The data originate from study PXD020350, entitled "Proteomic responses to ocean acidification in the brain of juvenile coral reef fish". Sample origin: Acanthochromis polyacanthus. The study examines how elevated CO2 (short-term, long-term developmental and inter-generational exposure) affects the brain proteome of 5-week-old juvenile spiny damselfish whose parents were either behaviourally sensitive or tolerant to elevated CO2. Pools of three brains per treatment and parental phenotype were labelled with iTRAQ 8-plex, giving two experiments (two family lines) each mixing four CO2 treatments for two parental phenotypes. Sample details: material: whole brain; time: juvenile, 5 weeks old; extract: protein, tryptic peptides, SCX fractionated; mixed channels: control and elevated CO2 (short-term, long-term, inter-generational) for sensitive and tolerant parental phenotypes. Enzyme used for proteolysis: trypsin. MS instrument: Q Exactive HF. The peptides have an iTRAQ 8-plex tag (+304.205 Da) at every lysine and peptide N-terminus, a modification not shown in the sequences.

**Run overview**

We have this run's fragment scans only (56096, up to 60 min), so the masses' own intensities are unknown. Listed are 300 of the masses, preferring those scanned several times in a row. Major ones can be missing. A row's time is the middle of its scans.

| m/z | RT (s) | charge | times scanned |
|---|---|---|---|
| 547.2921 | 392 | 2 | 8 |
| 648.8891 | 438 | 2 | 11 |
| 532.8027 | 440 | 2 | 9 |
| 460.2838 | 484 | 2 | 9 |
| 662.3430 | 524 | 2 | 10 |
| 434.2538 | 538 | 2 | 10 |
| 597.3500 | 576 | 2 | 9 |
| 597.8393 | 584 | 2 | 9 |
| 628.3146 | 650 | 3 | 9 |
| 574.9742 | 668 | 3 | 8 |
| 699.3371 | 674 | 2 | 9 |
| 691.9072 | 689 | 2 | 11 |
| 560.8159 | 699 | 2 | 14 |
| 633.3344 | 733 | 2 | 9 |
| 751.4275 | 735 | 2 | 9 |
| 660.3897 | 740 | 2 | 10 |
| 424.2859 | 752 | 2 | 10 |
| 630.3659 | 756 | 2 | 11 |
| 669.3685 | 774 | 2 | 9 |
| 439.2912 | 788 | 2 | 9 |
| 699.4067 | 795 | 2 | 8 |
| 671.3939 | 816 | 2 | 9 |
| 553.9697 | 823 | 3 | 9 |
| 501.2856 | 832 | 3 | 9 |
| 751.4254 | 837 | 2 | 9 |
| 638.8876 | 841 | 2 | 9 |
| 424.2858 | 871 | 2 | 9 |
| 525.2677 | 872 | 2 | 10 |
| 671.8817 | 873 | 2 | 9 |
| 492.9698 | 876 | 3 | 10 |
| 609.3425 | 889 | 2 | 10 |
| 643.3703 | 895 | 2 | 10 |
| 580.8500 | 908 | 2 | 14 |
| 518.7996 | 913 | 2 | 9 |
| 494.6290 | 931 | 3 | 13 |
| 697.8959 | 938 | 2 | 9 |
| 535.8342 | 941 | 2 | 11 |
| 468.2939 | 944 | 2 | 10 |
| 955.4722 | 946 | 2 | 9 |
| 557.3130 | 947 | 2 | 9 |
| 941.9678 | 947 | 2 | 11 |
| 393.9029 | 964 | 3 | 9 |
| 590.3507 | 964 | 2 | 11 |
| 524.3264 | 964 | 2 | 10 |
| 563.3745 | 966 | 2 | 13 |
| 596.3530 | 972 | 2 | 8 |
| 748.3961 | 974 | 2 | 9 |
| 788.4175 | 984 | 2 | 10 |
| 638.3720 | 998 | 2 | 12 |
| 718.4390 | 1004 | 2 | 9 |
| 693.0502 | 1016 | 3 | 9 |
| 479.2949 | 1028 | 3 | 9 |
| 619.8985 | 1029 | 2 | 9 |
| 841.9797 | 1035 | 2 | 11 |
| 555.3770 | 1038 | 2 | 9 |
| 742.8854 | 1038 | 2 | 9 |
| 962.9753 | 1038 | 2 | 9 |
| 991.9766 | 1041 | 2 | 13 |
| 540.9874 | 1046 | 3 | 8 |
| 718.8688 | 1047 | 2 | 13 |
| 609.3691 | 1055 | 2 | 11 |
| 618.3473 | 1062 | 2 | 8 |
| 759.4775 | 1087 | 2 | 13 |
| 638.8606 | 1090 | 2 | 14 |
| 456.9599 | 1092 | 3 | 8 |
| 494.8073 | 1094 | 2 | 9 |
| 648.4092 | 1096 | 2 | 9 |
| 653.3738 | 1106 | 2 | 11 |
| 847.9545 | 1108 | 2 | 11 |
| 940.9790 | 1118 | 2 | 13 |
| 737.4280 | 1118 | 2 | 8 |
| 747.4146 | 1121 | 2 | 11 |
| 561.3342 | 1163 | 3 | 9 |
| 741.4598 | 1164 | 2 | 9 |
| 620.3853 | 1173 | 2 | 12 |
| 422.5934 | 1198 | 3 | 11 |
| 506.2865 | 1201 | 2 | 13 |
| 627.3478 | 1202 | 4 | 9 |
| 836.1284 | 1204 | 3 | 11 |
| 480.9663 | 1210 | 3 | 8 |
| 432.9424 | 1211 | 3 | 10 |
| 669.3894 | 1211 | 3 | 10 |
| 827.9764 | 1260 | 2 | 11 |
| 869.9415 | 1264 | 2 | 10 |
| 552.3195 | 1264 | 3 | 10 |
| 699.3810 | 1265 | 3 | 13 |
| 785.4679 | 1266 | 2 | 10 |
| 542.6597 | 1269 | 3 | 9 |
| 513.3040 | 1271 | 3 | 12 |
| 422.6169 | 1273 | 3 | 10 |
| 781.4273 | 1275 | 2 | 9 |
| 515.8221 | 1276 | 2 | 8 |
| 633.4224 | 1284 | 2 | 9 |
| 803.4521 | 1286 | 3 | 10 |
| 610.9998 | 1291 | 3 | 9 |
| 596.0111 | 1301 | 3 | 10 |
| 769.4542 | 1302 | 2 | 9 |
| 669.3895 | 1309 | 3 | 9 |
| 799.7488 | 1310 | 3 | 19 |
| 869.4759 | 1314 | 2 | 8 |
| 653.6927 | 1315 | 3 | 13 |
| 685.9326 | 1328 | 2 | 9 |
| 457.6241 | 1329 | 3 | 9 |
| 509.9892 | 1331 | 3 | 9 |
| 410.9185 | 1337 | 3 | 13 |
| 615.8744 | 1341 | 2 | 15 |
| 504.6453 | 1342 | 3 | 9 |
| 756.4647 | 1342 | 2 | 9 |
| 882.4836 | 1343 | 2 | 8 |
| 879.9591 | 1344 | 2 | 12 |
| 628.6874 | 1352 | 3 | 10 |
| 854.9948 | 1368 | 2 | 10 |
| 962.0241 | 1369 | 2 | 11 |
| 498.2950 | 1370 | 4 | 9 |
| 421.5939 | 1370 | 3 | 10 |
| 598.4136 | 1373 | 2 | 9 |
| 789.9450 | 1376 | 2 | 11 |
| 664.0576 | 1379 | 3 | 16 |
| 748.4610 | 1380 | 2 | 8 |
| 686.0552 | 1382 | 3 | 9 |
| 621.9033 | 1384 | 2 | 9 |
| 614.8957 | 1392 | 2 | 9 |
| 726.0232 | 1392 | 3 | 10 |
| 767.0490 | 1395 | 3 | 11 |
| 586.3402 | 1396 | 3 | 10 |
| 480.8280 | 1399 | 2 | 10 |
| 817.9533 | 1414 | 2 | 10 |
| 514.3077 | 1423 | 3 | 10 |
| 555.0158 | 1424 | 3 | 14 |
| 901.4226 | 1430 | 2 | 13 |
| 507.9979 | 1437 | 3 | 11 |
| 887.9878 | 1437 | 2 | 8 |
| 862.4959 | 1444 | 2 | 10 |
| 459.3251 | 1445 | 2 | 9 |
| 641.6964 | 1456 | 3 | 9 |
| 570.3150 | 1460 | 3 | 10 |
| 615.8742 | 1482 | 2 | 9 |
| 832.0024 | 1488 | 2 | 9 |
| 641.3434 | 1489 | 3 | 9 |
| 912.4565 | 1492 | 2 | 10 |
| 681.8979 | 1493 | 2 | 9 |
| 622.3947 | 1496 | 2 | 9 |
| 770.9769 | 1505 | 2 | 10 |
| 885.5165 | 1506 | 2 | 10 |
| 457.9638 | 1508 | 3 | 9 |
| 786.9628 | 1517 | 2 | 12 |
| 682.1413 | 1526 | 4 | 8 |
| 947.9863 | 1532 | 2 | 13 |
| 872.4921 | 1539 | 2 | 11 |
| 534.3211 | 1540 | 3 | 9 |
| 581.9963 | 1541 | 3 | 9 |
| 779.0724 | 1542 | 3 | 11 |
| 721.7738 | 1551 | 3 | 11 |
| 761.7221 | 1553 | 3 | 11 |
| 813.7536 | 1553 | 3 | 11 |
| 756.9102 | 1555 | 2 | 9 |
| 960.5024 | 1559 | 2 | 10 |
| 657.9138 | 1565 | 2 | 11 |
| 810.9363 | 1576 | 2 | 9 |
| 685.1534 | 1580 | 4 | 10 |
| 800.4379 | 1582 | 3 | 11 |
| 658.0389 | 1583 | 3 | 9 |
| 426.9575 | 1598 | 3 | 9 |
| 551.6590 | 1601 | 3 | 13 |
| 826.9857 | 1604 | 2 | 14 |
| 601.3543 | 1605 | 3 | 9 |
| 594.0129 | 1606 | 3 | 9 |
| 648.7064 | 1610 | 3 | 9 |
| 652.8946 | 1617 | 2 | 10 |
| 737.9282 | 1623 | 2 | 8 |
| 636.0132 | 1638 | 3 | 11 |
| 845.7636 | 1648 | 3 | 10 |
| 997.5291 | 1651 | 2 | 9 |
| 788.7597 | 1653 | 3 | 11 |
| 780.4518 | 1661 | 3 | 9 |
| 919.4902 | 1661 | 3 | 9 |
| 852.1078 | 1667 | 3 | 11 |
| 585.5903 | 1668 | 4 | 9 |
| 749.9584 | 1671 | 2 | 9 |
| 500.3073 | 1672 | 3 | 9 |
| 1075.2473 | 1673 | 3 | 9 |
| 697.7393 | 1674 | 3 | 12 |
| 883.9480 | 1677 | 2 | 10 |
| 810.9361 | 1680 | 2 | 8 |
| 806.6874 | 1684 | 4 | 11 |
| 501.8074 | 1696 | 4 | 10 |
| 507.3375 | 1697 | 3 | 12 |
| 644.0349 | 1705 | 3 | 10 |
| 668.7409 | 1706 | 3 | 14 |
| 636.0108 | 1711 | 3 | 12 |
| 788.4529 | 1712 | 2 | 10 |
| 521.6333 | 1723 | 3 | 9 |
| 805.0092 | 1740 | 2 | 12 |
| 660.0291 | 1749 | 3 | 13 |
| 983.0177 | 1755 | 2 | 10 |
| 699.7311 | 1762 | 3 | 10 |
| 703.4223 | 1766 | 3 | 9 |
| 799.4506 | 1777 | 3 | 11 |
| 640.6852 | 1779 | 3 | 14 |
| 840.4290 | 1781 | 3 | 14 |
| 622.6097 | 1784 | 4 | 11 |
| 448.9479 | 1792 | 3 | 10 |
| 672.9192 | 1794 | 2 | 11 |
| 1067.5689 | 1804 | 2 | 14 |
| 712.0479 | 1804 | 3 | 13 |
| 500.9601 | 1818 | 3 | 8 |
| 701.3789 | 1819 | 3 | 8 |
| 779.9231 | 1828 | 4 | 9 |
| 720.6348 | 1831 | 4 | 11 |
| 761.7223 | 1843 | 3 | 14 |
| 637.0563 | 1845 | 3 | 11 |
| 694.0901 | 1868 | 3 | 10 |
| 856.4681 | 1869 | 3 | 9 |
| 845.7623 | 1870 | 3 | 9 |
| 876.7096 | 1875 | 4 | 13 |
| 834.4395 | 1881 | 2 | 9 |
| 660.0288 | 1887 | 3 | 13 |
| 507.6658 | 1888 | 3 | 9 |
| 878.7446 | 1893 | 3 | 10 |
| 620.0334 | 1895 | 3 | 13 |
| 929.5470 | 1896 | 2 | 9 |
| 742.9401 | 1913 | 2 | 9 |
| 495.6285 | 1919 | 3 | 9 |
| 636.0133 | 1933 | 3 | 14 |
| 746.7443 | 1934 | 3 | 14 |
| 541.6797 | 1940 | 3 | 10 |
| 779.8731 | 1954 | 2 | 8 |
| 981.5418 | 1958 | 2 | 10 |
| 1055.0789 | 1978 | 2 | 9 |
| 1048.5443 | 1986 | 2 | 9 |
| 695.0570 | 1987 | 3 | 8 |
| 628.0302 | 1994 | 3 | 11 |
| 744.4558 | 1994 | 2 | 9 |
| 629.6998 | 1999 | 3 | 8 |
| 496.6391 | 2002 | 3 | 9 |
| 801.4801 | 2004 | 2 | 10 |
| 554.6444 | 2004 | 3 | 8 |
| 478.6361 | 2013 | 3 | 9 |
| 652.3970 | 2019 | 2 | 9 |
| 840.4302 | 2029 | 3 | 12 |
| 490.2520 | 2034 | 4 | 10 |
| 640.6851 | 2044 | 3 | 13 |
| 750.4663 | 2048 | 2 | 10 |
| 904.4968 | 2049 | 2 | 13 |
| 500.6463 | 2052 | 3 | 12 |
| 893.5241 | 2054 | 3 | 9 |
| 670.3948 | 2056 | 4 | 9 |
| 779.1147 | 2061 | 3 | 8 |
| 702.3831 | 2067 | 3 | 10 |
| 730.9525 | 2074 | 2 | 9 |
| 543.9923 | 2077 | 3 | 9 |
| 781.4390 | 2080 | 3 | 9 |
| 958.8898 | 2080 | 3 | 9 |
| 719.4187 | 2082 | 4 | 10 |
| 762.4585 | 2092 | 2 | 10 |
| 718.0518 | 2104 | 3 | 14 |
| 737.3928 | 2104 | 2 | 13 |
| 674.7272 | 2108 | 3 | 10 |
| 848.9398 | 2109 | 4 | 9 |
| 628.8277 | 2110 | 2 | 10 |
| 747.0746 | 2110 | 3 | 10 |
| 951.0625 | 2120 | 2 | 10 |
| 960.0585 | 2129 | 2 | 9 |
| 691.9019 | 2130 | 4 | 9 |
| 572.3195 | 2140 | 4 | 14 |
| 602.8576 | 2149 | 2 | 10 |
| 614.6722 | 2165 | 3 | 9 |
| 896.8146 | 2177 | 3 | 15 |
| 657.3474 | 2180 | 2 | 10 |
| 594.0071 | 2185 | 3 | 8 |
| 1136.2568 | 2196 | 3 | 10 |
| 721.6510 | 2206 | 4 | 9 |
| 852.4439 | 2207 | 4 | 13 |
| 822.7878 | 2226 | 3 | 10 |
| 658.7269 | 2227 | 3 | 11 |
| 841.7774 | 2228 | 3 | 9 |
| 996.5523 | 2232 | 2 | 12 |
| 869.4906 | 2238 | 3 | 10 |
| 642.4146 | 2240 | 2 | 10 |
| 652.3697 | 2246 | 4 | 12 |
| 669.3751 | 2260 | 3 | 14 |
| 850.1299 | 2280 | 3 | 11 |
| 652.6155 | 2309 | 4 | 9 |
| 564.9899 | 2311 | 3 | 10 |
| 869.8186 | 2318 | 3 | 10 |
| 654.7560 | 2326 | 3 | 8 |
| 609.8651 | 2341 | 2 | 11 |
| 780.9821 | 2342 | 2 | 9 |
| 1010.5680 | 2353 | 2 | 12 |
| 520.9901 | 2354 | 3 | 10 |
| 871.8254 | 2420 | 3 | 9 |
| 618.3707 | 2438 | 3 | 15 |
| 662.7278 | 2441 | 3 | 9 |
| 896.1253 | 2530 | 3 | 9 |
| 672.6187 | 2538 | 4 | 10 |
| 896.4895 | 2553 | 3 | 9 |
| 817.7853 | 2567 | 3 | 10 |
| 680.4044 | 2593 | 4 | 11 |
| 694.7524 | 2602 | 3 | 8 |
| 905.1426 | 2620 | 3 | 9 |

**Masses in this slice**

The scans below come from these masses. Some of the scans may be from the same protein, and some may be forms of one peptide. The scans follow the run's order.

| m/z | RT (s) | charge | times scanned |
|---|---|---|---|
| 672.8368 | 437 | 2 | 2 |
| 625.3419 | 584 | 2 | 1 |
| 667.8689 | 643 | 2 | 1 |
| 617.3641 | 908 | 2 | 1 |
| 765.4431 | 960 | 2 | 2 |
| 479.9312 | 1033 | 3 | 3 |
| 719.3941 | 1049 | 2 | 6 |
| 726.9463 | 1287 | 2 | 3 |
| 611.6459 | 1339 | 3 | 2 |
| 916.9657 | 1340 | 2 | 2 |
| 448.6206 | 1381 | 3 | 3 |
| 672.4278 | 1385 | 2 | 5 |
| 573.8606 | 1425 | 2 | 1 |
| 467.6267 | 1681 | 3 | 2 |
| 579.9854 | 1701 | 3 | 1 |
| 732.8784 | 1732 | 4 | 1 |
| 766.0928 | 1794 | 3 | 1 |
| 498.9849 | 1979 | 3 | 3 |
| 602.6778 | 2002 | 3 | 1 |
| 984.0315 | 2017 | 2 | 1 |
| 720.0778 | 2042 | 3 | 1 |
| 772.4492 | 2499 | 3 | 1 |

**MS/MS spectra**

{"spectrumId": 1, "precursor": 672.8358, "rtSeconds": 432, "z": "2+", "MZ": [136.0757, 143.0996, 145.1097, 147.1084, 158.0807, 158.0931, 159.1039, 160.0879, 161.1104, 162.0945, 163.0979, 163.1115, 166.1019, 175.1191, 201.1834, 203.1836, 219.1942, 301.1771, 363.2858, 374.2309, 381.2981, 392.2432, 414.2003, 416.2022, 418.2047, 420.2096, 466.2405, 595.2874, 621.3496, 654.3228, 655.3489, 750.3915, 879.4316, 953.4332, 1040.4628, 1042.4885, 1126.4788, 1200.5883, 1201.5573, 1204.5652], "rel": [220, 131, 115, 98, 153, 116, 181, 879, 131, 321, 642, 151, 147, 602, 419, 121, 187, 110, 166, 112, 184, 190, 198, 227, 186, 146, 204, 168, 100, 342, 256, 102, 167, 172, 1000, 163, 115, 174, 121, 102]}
Matched peaks: 175.1191 is y1+, 136.0757 is Y immonium, 466.2405 is y3+, 392.2432 is b1+, 953.4332 is y7+, 595.2874 is y4+, 879.4316 is b5+, 1042.4885 is b6+, 158.0931 is y1-NH3+, 750.3915 is b4+, 621.3496 is b3+
Leading candidate: STQEEYQR (prob. 99%)
From: Tetratricopeptide repeat protein 7B (A0A3Q1EQL9)

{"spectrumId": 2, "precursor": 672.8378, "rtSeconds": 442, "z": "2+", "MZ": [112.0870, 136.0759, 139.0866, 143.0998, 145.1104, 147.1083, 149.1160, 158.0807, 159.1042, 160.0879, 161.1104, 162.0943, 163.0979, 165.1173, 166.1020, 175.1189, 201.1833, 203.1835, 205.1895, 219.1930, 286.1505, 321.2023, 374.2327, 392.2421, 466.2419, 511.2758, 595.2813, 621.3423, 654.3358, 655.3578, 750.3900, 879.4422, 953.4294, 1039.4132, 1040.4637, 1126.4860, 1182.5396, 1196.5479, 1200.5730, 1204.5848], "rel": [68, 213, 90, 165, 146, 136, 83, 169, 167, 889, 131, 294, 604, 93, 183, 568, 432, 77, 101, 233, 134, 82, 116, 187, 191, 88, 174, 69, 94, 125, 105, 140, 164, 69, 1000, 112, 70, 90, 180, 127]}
The same precursor as scan 1 and at about the same time. The peaks in common include scan 1's b1+, b3+, b4+, b5+, y1+, y3+, y4+ and y7+.
Matched peaks: 175.1189 is y1+, 136.0759 is Y immonium, 466.2419 is y3+, 392.2421 is b1+, 595.2813 is y4+, 953.4294 is y7+, 879.4422 is b5+, 286.1505 is y2-NH3+, 750.3900 is b4+, 621.3423 is b3+, 112.0870 is R-NH3 immonium
Leading candidate: STQEEYQR (prob. 99%)
From: Tetratricopeptide repeat protein 7B (A0A3Q1EQL9)

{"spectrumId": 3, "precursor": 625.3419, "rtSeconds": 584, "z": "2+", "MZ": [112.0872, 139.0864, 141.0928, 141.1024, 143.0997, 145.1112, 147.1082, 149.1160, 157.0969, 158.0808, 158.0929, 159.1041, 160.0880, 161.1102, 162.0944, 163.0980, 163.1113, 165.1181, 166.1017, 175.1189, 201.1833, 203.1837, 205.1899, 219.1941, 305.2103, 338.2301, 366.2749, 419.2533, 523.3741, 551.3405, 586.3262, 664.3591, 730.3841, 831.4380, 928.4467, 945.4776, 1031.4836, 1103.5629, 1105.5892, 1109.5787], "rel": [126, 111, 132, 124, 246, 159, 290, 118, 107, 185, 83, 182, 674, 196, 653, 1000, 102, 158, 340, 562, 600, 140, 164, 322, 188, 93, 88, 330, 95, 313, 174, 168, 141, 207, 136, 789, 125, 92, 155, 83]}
Matched peaks: 175.1189 is y1+, 419.2533 is b1+, 831.4380 is y8+, 305.2103 is intact tag, 586.3262 is y5+, 664.3591 is b4+, 730.3841 is y7+, 112.0872 is R-NH3 immonium, 158.0929 is y1-NH3+
Leading candidate: NTGSPLSNR (prob. 99%)
From: Tetratricopeptide repeat protein 7B (A0A3Q1EQL9)

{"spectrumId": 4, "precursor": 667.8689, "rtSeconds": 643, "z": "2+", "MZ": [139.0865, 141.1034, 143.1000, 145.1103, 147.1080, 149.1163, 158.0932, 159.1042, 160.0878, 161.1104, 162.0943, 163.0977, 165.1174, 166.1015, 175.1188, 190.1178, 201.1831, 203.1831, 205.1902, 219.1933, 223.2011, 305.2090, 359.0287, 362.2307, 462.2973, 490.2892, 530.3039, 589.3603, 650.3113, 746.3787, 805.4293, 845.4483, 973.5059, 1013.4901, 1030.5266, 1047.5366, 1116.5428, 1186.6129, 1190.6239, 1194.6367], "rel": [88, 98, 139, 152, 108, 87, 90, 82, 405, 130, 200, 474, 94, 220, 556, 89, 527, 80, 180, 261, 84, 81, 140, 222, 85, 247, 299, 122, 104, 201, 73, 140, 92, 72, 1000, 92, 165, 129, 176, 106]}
Matched peaks: 175.1188 is y1+, 530.3039 is y5+, 490.2892 is b2+, 362.2307 is b1+, 746.3787 is y7+, 845.4483 is y8+, 589.3603 is b3+, 1047.5366 is b8+, 973.5059 is y9+, 158.0932 is y1-NH3+, 462.2973 is a2+, 805.4293 is b5+
Leading candidate: GQVSEGGQLR (prob. 99%)
From: Sorting nexin 27a (A0A3Q1G7G8)

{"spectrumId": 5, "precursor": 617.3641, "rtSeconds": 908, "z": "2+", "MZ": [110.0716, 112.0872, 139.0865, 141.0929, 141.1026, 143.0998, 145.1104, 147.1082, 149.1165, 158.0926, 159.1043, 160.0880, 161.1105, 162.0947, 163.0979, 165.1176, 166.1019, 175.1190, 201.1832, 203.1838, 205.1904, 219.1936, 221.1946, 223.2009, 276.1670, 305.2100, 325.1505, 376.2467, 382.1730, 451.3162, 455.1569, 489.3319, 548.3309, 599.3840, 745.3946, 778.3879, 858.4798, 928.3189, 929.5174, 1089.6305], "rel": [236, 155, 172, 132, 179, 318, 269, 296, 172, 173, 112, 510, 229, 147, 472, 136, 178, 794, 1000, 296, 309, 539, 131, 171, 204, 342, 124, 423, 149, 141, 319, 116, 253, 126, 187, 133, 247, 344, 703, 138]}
Matched peaks: 175.1190 is y1+, 376.2467 is b1+, 305.2100 is intact tag, 858.4798 is y8+, 745.3946 is y7+, 158.0926 is y1-NH3+, 112.0872 is R-NH3 immonium, 489.3319 is b2+
Leading candidate: ALSAGIQNR (prob. 90%)
From: Tetratricopeptide repeat protein 7B (A0A3Q1EQL9)

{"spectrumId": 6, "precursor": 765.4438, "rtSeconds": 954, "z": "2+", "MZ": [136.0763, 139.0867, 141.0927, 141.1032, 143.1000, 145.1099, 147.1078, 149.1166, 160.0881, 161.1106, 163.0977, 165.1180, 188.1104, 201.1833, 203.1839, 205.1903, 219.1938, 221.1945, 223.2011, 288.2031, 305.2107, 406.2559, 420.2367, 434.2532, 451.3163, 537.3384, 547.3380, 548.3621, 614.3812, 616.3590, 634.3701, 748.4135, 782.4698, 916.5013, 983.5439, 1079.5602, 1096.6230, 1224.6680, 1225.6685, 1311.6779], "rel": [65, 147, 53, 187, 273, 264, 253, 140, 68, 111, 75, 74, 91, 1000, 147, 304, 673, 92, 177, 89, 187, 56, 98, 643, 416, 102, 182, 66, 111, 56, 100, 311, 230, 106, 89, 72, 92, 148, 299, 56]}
Matched peaks: 434.2532 is b1+, 451.3163 is y1+, 748.4135 is b4+, 782.4698 is y4+, 305.2107 is intact tag, 547.3380 is b2+, 614.3812 is y2+, 916.5013 is b6+, 634.3701 is b3+, 1096.6230 is y7+, 983.5439 is y6+, 1079.5602 is b7+, 136.0763 is Y immonium, 406.2559 is a1+, 616.3590 is b3-H2O+
Leading candidate: EISNPAYK (prob. 99%)
From: Calreticulin (A0A3Q1GRK9)

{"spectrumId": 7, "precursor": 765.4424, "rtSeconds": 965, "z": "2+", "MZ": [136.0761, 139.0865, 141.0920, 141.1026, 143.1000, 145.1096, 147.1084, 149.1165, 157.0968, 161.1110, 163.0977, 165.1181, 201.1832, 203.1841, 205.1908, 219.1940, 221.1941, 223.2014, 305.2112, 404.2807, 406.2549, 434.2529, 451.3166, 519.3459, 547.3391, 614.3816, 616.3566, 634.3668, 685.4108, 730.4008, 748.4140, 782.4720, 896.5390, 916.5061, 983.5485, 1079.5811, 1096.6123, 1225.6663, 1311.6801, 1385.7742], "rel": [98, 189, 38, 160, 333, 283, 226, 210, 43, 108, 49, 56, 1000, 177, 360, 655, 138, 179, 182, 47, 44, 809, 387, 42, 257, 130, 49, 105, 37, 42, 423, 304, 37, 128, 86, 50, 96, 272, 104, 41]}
Same precursor as scan 6 and at about the same time. Recurring here: that scan's b4+, b6+, b7+, y1+, y2+, y4+, y6+ and y7+.
Matched peaks: 434.2529 is b1+, 748.4140 is b4+, 451.3166 is y1+, 782.4720 is y4+, 547.3391 is b2+, 305.2112 is intact tag, 614.3816 is y2+, 916.5061 is b6+, 634.3668 is b3+, 136.0761 is Y immonium, 1096.6123 is y7+, 983.5485 is y6+, 1079.5811 is b7+, 616.3566 is b3-H2O+, 406.2549 is a1+, 519.3459 is a2+, 730.4008 is b4-H2O+, 685.4108 is y3+
Leading candidate: EISNPAYK (prob. 99%)
From: Calreticulin (A0A3Q1GRK9)

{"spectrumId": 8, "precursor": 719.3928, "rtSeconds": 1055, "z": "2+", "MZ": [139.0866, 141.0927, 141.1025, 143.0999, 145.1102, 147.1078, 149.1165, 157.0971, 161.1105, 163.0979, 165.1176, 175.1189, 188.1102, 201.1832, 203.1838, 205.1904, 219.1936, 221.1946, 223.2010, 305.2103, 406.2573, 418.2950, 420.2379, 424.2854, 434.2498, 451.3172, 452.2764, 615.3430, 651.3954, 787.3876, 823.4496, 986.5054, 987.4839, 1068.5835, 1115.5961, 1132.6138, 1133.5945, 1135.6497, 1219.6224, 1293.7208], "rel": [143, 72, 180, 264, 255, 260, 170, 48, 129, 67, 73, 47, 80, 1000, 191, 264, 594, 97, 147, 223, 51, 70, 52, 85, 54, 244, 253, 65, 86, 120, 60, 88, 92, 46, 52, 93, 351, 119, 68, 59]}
Matched peaks: 452.2764 is b1+, 451.3172 is y1+, 305.2103 is intact tag, 787.3876 is b4+, 987.4839 is b6+, 986.5054 is y6+, 651.3954 is y3+, 424.2854 is a1+, 615.3430 is b2+, 823.4496 is y5+
Leading candidate: FYGDAEK (prob. 99%)
From: Calreticulin (A0A3Q1GRK9)

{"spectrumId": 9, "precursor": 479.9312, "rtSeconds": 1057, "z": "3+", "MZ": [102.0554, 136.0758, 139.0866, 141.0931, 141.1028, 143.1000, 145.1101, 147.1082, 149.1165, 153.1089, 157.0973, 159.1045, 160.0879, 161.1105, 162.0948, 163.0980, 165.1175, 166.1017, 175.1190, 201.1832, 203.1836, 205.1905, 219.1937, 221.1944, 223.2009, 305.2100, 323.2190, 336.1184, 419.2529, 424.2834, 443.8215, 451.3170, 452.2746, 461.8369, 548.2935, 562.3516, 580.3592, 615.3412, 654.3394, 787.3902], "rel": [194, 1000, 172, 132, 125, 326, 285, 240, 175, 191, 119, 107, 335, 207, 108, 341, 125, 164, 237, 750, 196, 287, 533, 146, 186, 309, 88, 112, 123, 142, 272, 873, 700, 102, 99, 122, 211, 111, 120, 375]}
The same neutral mass as scan 8, at another charge and at about the same time. The peaks in common include that scan's b1+, b2+, b4+ and y1+.
Matched peaks: 136.0758 is Y immonium, 451.3170 is y1+, 452.2746 is b1+, 787.3902 is b4+, 305.2100 is intact tag, 580.3592 is y2+, 102.0554 is E immonium, 424.2834 is a1+, 562.3516 is y2-H2O+, 336.1184 is int YGD, 615.3412 is b2+
Leading candidate: FYGDAEK (prob. 99%)
From: Calreticulin (A0A3Q1GRK9)

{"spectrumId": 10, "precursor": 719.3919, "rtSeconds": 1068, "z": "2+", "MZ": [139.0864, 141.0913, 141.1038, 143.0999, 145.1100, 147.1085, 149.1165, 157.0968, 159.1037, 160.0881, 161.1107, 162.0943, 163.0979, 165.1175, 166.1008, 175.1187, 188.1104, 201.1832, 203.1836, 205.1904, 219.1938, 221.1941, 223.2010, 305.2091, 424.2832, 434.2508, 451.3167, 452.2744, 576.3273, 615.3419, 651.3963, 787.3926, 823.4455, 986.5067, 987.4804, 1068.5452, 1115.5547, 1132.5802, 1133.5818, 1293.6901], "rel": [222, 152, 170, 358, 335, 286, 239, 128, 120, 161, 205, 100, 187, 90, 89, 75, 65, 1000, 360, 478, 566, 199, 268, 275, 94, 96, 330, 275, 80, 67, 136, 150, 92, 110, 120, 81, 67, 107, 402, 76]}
The same precursor as scan 8 and at about the same time. Shared peaks include that scan's b1+, b2+, b4+, y1+, y3+, y5+ and y6+.
Matched peaks: 451.3167 is y1+, 452.2744 is b1+, 305.2091 is intact tag, 787.3926 is b4+, 651.3963 is y3+, 986.5067 is y6+, 424.2832 is a1+, 823.4455 is y5+, 615.3419 is b2+
Leading candidate: FYGDAEK (prob. 99%)
From: Calreticulin (A0A3Q1GRK9)

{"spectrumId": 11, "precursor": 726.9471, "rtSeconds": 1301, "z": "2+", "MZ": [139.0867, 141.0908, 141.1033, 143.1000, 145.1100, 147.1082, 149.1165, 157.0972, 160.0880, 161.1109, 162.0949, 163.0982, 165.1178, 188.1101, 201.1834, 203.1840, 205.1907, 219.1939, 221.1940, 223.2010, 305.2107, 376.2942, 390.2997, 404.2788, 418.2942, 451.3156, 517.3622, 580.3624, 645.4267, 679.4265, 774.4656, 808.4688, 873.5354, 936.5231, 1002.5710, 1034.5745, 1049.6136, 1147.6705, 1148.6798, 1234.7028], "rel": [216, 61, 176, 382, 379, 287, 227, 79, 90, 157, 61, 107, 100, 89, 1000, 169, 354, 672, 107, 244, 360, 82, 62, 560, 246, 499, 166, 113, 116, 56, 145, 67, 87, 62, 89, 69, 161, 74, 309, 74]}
Matched peaks: 404.2788 is b1+, 451.3156 is y1+, 305.2107 is intact tag, 517.3622 is b2+, 1049.6136 is y6+, 774.4656 is b4+, 645.4267 is b3+, 580.3624 is y2+, 1002.5710 is b6+, 873.5354 is b5+, 808.4688 is y4+, 936.5231 is y5+, 679.4265 is y3+
Leading candidate: VLQEVEK (prob. 99%)
From: LUC7-like (S. cerevisiae) (A0A3Q1FEH6)

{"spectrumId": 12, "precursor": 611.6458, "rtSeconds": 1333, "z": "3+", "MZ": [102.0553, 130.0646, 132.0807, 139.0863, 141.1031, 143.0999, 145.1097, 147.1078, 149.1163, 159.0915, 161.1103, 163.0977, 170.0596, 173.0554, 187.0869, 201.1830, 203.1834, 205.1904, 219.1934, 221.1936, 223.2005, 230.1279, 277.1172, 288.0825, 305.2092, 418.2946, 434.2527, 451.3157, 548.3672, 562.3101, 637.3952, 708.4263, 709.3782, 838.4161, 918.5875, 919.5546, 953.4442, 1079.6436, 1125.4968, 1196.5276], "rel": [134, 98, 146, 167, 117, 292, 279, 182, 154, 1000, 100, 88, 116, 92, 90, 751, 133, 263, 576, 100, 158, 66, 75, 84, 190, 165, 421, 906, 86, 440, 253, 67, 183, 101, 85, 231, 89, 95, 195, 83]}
Matched peaks: 159.0915 is W immonium, 451.3157 is y1+, 562.3101 is b2+, 434.2527 is b1+, 637.3952 is y2+, 1125.4968 is b7+, 305.2092 is intact tag, 709.3782 is b3+, 102.0553 is E immonium, 838.4161 is b4+, 173.0554 is int DG, 953.4442 is b5+, 288.0825 is int DGD, 1196.5276 is b8+, 277.1172 is int FE, 708.4263 is y3+
Leading candidate: EQFEDGDAWK (prob. 99%)
From: Calreticulin (A0A3Q1GRK9)

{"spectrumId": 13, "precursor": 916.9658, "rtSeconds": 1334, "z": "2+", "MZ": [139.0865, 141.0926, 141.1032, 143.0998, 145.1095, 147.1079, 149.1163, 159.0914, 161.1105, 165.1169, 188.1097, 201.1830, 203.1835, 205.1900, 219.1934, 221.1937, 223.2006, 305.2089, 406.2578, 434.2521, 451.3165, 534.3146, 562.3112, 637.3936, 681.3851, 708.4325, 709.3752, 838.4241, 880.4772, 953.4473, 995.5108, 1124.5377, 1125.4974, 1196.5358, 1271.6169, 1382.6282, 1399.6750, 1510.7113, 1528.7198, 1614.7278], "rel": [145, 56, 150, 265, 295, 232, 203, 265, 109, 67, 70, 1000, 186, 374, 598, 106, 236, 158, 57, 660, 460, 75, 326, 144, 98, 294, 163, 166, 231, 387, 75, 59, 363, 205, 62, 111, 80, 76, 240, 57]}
The same neutral mass as scan 12, at another charge and at about the same time. Recurring here: scan 12's b3+, b4+, b5+, b7+, b8+, y1+, y2+ and y3+.
Matched peaks: 434.2521 is b1+, 451.3165 is y1+, 953.4473 is b5+, 1125.4974 is b7+, 562.3112 is b2+, 708.4325 is y3+, 159.0914 is W immonium, 880.4772 is y5+, 1196.5358 is b8+, 838.4241 is b4+, 709.3752 is b3+, 305.2089 is intact tag, 637.3936 is y2+, 1382.6282 is b9+, 681.3851 is a3+, 1399.6750 is y9+, 534.3146 is a2+, 995.5108 is y6+, 1271.6169 is y8+, 1124.5377 is y7+, 406.2578 is a1+
Leading candidate: EQFEDGDAWK (prob. 99%)
From: Calreticulin (A0A3Q1GRK9)

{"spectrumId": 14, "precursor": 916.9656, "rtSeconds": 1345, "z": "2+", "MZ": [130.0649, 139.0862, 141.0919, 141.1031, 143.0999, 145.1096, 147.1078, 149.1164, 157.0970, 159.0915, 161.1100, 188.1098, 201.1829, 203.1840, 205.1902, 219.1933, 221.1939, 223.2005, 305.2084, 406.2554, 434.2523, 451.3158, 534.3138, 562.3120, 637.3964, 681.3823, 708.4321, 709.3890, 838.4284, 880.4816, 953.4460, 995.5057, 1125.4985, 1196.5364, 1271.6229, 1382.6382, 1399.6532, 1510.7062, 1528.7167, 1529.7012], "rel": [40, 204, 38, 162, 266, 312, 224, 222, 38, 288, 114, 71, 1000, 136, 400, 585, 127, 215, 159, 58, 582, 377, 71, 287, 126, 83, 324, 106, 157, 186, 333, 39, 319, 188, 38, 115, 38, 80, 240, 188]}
The same precursor as scan 13 and at about the same time. Shared peaks include scan 13's b9+, y1+, y2+, y3+, y5+, y6+, y8+ and y9+.
Matched peaks: 434.2523 is b1+, 451.3158 is y1+, 953.4460 is b5+, 708.4321 is y3+, 1125.4985 is b7+, 159.0915 is W immonium, 562.3120 is b2+, 1196.5364 is b8+, 880.4816 is y5+, 838.4284 is b4+, 637.3964 is y2+, 1382.6382 is b9+, 709.3890 is b3+, 681.3823 is a3+, 534.3138 is a2+, 406.2554 is a1+, 995.5057 is y6+, 1271.6229 is y8+, 1399.6532 is y9+
Leading candidate: EQFEDGDAWK (prob. 99%)
From: Calreticulin (A0A3Q1GRK9)

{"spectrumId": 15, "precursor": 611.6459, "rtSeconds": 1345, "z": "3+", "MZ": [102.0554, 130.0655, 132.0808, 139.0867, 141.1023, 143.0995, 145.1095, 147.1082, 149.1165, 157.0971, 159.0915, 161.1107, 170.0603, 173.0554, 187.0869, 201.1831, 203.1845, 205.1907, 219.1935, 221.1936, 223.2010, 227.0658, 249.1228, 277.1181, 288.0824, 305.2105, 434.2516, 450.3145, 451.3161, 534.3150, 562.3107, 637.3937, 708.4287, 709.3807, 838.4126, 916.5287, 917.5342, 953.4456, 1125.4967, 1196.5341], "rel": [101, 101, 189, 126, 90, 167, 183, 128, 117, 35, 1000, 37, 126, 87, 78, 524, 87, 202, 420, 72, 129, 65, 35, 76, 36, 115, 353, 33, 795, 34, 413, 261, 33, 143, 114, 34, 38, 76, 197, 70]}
Same precursor as scan 12 and at about the same time. Shared peaks include that scan's b3+, b4+, b5+, b7+, b8+, y1+, y2+ and y3+.
Matched peaks: 159.0915 is W immonium, 451.3161 is y1+, 562.3107 is b2+, 434.2516 is b1+, 637.3937 is y2+, 1125.4967 is b7+, 709.3807 is b3+, 305.2105 is intact tag, 838.4126 is b4+, 102.0554 is E immonium, 173.0554 is int DG, 277.1181 is int FE, 953.4456 is b5+, 1196.5341 is b8+, 288.0824 is int DGD, 249.1228 is int FE-CO, 534.3150 is a2+, 708.4287 is y3+
Leading candidate: EQFEDGDAWK (prob. 99%)
From: Calreticulin (A0A3Q1GRK9)

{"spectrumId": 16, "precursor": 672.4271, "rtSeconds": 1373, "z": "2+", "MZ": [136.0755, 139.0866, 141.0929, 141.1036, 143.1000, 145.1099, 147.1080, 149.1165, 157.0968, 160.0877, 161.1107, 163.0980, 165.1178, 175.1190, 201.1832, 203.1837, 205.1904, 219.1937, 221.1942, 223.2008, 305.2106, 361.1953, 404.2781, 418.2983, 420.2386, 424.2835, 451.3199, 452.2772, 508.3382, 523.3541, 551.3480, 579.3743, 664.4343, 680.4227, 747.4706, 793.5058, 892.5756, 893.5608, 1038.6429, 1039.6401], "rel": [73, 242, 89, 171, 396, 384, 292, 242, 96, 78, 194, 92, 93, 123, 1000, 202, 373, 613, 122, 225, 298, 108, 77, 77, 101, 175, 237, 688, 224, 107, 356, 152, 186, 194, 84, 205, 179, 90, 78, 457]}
Matched peaks: 452.2772 is b1+, 551.3480 is b2+, 305.2106 is intact tag, 451.3199 is y1+, 508.3382 is y2+, 793.5058 is y5+, 680.4227 is y4+, 664.4343 is b3+, 892.5756 is y6+, 424.2835 is a1+, 579.3743 is y3+, 523.3541 is a2+, 747.4706 is b4-H2O+
Leading candidate: FVLTAGK (prob. 99%)
From: Calreticulin (A0A3Q1GRK9)

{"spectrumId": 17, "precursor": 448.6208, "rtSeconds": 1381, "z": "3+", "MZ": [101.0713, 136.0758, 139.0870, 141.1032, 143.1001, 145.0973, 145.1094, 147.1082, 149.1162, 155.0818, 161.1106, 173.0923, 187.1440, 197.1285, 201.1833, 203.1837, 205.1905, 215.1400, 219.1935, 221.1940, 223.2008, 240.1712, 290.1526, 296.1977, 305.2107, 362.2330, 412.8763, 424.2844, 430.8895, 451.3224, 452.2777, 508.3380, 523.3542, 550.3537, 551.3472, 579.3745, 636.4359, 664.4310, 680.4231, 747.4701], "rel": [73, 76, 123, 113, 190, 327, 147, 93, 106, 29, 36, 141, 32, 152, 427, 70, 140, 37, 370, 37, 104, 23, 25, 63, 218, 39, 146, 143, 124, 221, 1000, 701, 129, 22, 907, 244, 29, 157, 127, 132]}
Same neutral mass as scan 16, in a different charge state and at about the same time. Recurring here: scan 16's b1+, b2+, b3+, y2+, y3+ and y4+.
Matched peaks: 452.2777 is b1+, 551.3472 is b2+, 508.3380 is y2+, 145.0973 is int TA-CO, 579.3745 is y3+, 305.2107 is intact tag, 664.4310 is b3+, 197.1285 is int LT-H2O, 424.2844 is a1+, 173.0923 is int TA, 747.4701 is b4-H2O+, 523.3542 is a2+, 680.4231 is y4+, 215.1400 is int LT, 187.1440 is int LT-CO, 636.4359 is a3+, 155.0818 is int TA-H2O
Leading candidate: FVLTAGK (prob. 99%)
From: Calreticulin (A0A3Q1GRK9)

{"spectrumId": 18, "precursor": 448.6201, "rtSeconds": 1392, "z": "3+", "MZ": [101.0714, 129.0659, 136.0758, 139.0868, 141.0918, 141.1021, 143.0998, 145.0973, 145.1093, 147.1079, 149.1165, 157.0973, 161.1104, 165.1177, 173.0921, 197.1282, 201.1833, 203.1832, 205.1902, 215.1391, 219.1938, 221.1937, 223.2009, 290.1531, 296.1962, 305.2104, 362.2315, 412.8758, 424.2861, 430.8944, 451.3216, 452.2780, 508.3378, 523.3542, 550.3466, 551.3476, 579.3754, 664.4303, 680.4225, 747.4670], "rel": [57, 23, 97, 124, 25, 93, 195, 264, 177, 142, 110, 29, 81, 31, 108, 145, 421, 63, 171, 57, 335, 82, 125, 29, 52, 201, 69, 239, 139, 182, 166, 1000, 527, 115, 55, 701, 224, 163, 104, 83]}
Same neutral mass as scan 16, at another charge and at about the same time. The peaks in common include scan 16's b1+, b2+, b3+, y1+, y2+, y3+ and y4+.
Matched peaks: 452.2780 is b1+, 551.3476 is b2+, 508.3378 is y2+, 145.0973 is int TA-CO, 579.3754 is y3+, 305.2104 is intact tag, 451.3216 is y1+, 664.4303 is b3+, 197.1282 is int LT-H2O, 424.2861 is a1+, 523.3542 is a2+, 173.0921 is int TA, 680.4225 is y4+, 747.4670 is b4-H2O+, 101.0714 is int AG-CO, 215.1391 is int LT, 129.0659 is int AG
Leading candidate: FVLTAGK (prob. 99%)
From: Calreticulin (A0A3Q1GRK9)

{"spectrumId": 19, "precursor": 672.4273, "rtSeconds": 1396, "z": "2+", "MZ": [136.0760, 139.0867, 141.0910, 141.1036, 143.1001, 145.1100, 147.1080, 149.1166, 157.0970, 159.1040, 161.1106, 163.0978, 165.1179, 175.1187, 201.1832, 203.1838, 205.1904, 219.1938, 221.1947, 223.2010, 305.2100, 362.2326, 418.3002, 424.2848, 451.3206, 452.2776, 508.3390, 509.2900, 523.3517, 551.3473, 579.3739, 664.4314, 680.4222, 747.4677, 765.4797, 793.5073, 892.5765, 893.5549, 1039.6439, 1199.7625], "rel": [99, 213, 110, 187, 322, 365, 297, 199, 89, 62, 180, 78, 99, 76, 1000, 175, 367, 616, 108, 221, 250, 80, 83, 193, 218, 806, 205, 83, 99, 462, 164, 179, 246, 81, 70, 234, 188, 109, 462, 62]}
The same precursor as scan 16 and at about the same time. The peaks in common include that scan's b2+, b3+, y1+, y2+, y3+, y4+, y5+ and y6+.
Matched peaks: 452.2776 is b1+, 551.3473 is b2+, 305.2100 is intact tag, 680.4222 is y4+, 793.5073 is y5+, 451.3206 is y1+, 508.3390 is y2+, 424.2848 is a1+, 892.5765 is y6+, 664.4314 is b3+, 579.3739 is y3+, 523.3517 is a2+, 747.4677 is b4-H2O+, 765.4797 is b4+
Leading candidate: FVLTAGK (prob. 99%)
From: Calreticulin (A0A3Q1GRK9)

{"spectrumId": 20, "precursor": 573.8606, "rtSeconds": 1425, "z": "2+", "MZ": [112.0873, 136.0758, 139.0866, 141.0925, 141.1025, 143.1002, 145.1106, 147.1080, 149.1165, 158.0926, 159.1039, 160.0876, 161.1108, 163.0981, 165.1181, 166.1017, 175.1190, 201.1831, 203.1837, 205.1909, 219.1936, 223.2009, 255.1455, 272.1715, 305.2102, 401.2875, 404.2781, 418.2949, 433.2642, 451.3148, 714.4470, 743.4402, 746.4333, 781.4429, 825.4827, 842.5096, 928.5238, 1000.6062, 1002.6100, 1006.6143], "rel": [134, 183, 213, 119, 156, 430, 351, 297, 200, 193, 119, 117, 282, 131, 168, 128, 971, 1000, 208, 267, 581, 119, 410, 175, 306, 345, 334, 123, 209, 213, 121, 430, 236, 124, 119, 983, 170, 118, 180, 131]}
Matched peaks: no ion series assigned
Leading candidate: no reliable match

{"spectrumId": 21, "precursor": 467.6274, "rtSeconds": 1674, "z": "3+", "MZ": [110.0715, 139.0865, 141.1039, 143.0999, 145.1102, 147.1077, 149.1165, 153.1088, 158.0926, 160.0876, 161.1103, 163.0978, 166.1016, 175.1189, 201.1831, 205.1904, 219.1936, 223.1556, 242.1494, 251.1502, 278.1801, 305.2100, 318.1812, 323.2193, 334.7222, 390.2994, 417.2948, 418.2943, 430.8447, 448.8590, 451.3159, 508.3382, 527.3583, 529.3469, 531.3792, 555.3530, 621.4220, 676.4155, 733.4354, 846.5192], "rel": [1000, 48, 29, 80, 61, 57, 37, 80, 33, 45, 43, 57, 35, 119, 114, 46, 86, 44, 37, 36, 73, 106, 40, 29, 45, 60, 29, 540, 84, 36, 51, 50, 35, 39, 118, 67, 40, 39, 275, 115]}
Matched peaks: 110.0715 is H immonium, 418.2943 is b1+, 733.4354 is y6+, 175.1189 is y1+, 846.5192 is y7+, 305.2100 is intact tag, 278.1801 is b2++, 555.3530 is b2+, 390.2994 is a1+, 334.7222 is b3++, 223.1556 is int HL-CO, 318.1812 is int LGF, 529.3469 is y4+, 676.4155 is y5+, 242.1494 is int IQ, 251.1502 is int HL, 527.3583 is a2+, 158.0926 is y1-NH3+
Leading candidate: LHLGFIQIR (prob. 99%)
From: LUC7-like (S. cerevisiae) (A0A3Q1FEH6)

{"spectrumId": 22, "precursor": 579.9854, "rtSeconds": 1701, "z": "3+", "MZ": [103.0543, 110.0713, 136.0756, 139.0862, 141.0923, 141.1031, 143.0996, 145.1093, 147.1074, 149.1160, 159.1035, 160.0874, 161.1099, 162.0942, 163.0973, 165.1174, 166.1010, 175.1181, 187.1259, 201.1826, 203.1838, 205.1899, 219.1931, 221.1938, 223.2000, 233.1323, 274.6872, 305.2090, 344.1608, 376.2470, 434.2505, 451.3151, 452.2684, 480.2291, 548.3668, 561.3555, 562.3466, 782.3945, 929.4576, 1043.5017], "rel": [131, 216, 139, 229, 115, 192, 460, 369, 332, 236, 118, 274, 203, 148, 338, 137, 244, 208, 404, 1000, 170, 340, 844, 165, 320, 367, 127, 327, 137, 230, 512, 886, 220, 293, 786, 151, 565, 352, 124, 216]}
Matched peaks: 451.3151 is y1+, 548.3668 is y2+, 434.2505 is b1+, 782.3945 is b4+, 305.2090 is intact tag, 1043.5017 is b6+, 274.6872 is y2++, 929.4576 is b5+
Leading candidate: EFSNFNFPK (prob. 99%)
From: Sorting nexin 27a (A0A3Q1G7G8)

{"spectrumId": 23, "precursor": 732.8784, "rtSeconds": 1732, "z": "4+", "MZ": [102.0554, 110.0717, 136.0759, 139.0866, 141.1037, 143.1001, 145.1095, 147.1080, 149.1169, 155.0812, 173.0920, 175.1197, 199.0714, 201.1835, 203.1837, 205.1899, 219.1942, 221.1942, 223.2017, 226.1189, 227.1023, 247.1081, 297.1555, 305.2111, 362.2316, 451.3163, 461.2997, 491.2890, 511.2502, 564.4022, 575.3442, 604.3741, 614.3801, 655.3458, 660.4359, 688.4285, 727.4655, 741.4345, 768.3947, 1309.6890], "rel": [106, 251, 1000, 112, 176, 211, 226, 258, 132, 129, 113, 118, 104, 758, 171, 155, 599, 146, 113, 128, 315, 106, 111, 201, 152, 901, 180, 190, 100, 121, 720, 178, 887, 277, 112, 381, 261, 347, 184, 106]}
Matched peaks: 136.0759 is Y immonium, 451.3163 is y1+, 614.3801 is y2+, 741.4345 is b3+, 227.1023 is int PE, 655.3458 is b8++, 727.4655 is y3+, 110.0717 is H immonium, 305.2111 is intact tag, 491.2890 is b1+, 768.3947 is b10++, 604.3741 is b2+, 155.0812 is int TA-H2O, 173.0920 is int TA, 102.0554 is E immonium, 1309.6890 is b8+
Leading candidate: WIHPEIDNPEYTADSEIYK (prob. 90%)
From: Calreticulin (A0A3Q1GRK9)

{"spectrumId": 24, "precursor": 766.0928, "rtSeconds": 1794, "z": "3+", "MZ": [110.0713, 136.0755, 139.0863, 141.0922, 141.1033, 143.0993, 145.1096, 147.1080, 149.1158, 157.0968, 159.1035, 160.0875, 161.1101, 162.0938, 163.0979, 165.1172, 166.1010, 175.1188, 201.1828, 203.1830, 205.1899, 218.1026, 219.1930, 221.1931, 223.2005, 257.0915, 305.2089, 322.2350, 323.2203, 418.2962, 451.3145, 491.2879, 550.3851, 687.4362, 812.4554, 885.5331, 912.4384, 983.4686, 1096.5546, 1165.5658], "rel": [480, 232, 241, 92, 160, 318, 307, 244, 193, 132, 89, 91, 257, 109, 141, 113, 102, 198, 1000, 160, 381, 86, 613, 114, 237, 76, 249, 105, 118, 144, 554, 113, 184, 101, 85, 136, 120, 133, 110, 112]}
Matched peaks: 451.3145 is y1+, 110.0713 is H immonium, 305.2089 is intact tag, 136.0755 is Y immonium, 550.3851 is y2+, 885.5331 is y5+, 983.4686 is b5+, 912.4384 is b4+, 491.2879 is b1+, 1165.5658 is b7-H2O+, 1096.5546 is b6+, 687.4362 is y3+, 812.4554 is y12-H2O++
Leading candidate: WYEEALSINPTHVK via the M+1 peak (prob. 99%)
From: Tetratricopeptide repeat protein 7B (A0A3Q1EQL9)

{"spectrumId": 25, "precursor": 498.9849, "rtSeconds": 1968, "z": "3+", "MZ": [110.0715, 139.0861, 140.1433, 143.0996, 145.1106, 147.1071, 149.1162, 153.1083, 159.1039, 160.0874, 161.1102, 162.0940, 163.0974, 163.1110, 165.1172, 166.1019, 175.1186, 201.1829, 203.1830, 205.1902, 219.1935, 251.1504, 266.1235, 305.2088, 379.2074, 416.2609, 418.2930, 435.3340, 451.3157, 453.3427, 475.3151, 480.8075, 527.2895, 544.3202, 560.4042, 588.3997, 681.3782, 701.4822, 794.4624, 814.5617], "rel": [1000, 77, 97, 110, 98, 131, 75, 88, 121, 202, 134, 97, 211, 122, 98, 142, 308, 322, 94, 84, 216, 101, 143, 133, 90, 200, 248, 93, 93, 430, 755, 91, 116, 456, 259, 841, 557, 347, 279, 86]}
Matched peaks: 110.0715 is H immonium, 588.3997 is b3+, 475.3151 is b2+, 681.3782 is y5+, 544.3202 is y4+, 701.4822 is b4+, 175.1186 is y1+, 794.4624 is y6+, 560.4042 is a3+, 418.2930 is b1+, 416.2609 is y3+, 266.1235 is int HQ, 527.2895 is y4-NH3+, 251.1504 is int LH, 379.2074 is int LHQ, 814.5617 is b5+
Leading candidate: LGLILHQLQR (prob. 99%)
From: Tetratricopeptide repeat protein 7B (A0A3Q1EQL9)

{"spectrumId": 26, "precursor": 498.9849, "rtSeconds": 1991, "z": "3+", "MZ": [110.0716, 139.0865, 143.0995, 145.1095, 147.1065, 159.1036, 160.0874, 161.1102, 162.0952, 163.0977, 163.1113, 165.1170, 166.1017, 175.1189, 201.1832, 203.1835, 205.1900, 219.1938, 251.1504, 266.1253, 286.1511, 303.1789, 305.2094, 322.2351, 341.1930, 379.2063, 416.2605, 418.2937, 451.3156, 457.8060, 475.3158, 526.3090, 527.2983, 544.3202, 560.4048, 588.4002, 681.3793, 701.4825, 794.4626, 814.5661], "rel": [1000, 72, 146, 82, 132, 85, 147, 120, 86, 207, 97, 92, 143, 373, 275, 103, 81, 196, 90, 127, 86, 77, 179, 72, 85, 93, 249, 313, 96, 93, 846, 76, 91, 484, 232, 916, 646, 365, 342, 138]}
Same precursor as scan 25 and at about the same time. Shared peaks include scan 25's b3+, b4+, b5+, y1+, y3+, y4+, y5+ and y6+.
Matched peaks: 110.0716 is H immonium, 588.4002 is b3+, 475.3158 is b2+, 681.3793 is y5+, 544.3202 is y4+, 175.1189 is y1+, 701.4825 is b4+, 794.4626 is y6+, 418.2937 is b1+, 416.2605 is y3+, 560.4048 is a3+, 305.2094 is intact tag, 814.5661 is b5+, 266.1253 is int HQ, 379.2063 is int LHQ, 527.2983 is y4-NH3+, 251.1504 is int LH, 286.1511 is y2-NH3+, 341.1930 is y5++, 303.1789 is y2+, 526.3090 is y4-H2O+
Leading candidate: LGLILHQLQR (prob. 99%)
From: Tetratricopeptide repeat protein 7B (A0A3Q1EQL9)

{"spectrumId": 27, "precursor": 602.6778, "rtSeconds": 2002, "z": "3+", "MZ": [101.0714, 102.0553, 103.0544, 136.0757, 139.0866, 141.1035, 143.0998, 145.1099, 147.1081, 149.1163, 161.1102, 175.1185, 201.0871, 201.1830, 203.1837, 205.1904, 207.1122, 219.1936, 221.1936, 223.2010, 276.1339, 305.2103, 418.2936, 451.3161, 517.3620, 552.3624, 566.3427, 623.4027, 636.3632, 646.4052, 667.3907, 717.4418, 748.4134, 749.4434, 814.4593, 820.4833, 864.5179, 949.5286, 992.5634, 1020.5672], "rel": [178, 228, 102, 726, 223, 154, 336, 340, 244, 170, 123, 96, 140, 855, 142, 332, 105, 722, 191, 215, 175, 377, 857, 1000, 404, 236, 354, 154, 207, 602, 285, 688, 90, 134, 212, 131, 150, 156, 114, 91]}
Matched peaks: 451.3161 is y1+, 418.2936 is b1+, 136.0757 is Y immonium, 305.2103 is intact tag, 552.3624 is y2+, 102.0553 is E immonium, 636.3632 is b3+, 949.5286 is b6+, 623.4027 is y3+, 749.4434 is b4+, 820.4833 is b5+, 992.5634 is a7+, 1020.5672 is b7+
Leading candidate: LSMIAEAYATK (prob. 99%)
From: Tetratricopeptide repeat protein 7B (A0A3Q1EQL9)

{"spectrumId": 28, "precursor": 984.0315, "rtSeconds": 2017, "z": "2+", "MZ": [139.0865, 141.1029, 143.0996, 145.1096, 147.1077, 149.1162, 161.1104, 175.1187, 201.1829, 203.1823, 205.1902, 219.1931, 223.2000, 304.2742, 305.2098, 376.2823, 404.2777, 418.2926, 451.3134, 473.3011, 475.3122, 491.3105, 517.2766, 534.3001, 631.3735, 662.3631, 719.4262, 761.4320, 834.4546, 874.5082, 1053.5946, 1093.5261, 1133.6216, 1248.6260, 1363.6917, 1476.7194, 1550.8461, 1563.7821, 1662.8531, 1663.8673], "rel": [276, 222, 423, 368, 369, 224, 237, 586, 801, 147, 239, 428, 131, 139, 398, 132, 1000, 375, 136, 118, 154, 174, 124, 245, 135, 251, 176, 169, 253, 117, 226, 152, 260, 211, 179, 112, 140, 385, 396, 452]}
Matched peaks: 404.2777 is b1+, 175.1187 is y1+, 305.2098 is intact tag, 1563.7821 is y14+, 1133.6216 is y10+, 834.4546 is b5+, 662.3631 is y6+, 534.3001 is y4+, 1248.6260 is y11+, 1363.6917 is y12+, 719.4262 is b4+, 491.3105 is b2+, 761.4320 is y7+, 376.2823 is a1+, 517.2766 is y4-NH3+, 473.3011 is b2-H2O+, 874.5082 is y8+
Leading candidate: VSLDDMQLVGAPVYR (prob. 99%)
From: Tetratricopeptide repeat protein 7B (A0A3Q1EQL9)

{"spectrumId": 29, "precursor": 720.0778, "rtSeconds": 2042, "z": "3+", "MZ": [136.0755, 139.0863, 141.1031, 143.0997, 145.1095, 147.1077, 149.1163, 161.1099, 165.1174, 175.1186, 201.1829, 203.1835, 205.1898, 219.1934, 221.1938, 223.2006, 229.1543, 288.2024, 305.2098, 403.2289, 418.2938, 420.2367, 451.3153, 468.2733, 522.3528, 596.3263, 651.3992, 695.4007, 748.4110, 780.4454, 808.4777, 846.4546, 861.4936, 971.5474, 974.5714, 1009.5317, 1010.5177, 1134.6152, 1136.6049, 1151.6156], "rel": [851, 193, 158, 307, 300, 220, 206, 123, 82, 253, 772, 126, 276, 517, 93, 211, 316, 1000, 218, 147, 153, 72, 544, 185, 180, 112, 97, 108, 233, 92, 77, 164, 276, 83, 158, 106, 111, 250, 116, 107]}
Matched peaks: 136.0755 is Y immonium, 451.3153 is y1+, 861.4936 is b6+, 748.4110 is b5+, 305.2098 is intact tag, 974.5714 is b7+, 651.3992 is y3+, 780.4454 is y4+
Leading candidate: SGDIALLYLQEAEK (prob. 90%)
From: Tetratricopeptide repeat protein 7B (A0A3Q1EQL9)
Probable co-eluting peptide: YQVILDDLR (2+), giving 175.1186 is y1+, 288.2024 is y2+, 403.2289 is y3+, 695.4007 is b3+, 808.4777 is b4+, 971.5474 is y8+, 1151.6156 is b7+

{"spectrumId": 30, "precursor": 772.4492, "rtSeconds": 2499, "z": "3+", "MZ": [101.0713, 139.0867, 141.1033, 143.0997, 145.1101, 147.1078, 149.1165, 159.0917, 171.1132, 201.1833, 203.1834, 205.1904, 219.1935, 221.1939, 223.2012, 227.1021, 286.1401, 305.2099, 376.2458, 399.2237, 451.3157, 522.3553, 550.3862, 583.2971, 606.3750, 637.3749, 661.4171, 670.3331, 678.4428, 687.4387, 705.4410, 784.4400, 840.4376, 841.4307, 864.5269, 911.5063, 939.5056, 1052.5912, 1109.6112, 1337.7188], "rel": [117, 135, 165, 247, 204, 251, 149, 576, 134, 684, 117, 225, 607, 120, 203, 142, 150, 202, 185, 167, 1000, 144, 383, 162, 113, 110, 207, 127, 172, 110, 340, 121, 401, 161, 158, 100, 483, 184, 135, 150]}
Matched peaks: 451.3157 is y1+, 159.0917 is W immonium, 939.5056 is b6+, 840.4376 is b5+, 550.3862 is y2+, 661.4171 is y3-NH3+, 305.2099 is intact tag, 1052.5912 is b7+, 678.4428 is y3+, 399.2237 is int IGLD, 583.2971 is b2+, 864.5269 is y4+, 1337.7188 is b10+, 286.1401 is int GLD, 1109.6112 is b8+, 171.1132 is int IG, 670.3331 is b3+, 101.0713 is Q immonium, 911.5063 is a6+
Leading candidate: YDSIGVIGLDLWQVK via the M+1 peak (prob. 99%)
From: Calreticulin (A0A3Q1GRK9)

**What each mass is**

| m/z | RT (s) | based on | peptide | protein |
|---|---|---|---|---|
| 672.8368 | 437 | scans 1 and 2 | STQEEYQR | Tetratricopeptide repeat protein 7B (A0A3Q1EQL9) |
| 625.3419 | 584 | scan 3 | NTGSPLSNR | Tetratricopeptide repeat protein 7B (A0A3Q1EQL9) |
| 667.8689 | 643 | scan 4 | GQVSEGGQLR | Sorting nexin 27a (A0A3Q1G7G8) |
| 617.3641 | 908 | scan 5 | ALSAGIQNR | Tetratricopeptide repeat protein 7B (A0A3Q1EQL9) |
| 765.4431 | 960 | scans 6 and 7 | EISNPAYK | Calreticulin (A0A3Q1GRK9) |
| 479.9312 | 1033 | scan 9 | FYGDAEK | Calreticulin (A0A3Q1GRK9) |
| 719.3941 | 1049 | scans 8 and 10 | FYGDAEK | Calreticulin (A0A3Q1GRK9) |
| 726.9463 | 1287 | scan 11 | VLQEVEK | LUC7-like (S. cerevisiae) (A0A3Q1FEH6) |
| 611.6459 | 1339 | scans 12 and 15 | EQFEDGDAWK | Calreticulin (A0A3Q1GRK9) |
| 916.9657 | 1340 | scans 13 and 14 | EQFEDGDAWK | Calreticulin (A0A3Q1GRK9) |
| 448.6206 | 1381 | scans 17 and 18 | FVLTAGK | Calreticulin (A0A3Q1GRK9) |
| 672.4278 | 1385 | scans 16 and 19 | FVLTAGK | Calreticulin (A0A3Q1GRK9) |
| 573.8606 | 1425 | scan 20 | not assigned | - |
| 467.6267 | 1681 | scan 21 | LHLGFIQIR | LUC7-like (S. cerevisiae) (A0A3Q1FEH6) |
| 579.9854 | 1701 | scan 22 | EFSNFNFPK | Sorting nexin 27a (A0A3Q1G7G8) |
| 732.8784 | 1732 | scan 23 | WIHPEIDNPEYTADSEIYK | Calreticulin (A0A3Q1GRK9) |
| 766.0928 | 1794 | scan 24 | WYEEALSINPTHVK via the M+1 peak | Tetratricopeptide repeat protein 7B (A0A3Q1EQL9) |
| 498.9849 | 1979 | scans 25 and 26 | LGLILHQLQR | Tetratricopeptide repeat protein 7B (A0A3Q1EQL9) |
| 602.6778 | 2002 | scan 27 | LSMIAEAYATK | Tetratricopeptide repeat protein 7B (A0A3Q1EQL9) |
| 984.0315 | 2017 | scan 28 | VSLDDMQLVGAPVYR | Tetratricopeptide repeat protein 7B (A0A3Q1EQL9) |
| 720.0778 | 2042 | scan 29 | SGDIALLYLQEAEK | Tetratricopeptide repeat protein 7B (A0A3Q1EQL9) |
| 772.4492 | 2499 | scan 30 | YDSIGVIGLDLWQVK via the M+1 peak | Calreticulin (A0A3Q1GRK9) |

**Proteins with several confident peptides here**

- Scans 1, 2, 3, 5, 24, 25, 26, 27, 28 and 29: 8 peptides of Tetratricopeptide repeat protein 7B (A0A3Q1EQL9). These scans cover residues 123-148, 166-174, 190-212, 503-510, 764-777 and 782-791 of its 855 residues.
- Scans 4 and 22: 2 peptides of Sorting nexin 27a (A0A3Q1G7G8). These scans cover residues 59-68 and 208-216 of its 526 residues.
- Scans 6, 7, 8, 9, 10, 12, 13, 14, 15, 16, 17, 18, 19, 23 and 30: 6 peptides of Calreticulin (A0A3Q1GRK9). These scans cover residues 26-35, 50-63, 280-287 and 290-323 of its 429 residues.
- Scans 11 and 21: 2 peptides of LUC7-like (S. cerevisiae) (A0A3Q1FEH6). These scans cover residues 155-161 and 214-222 of its 360 residues.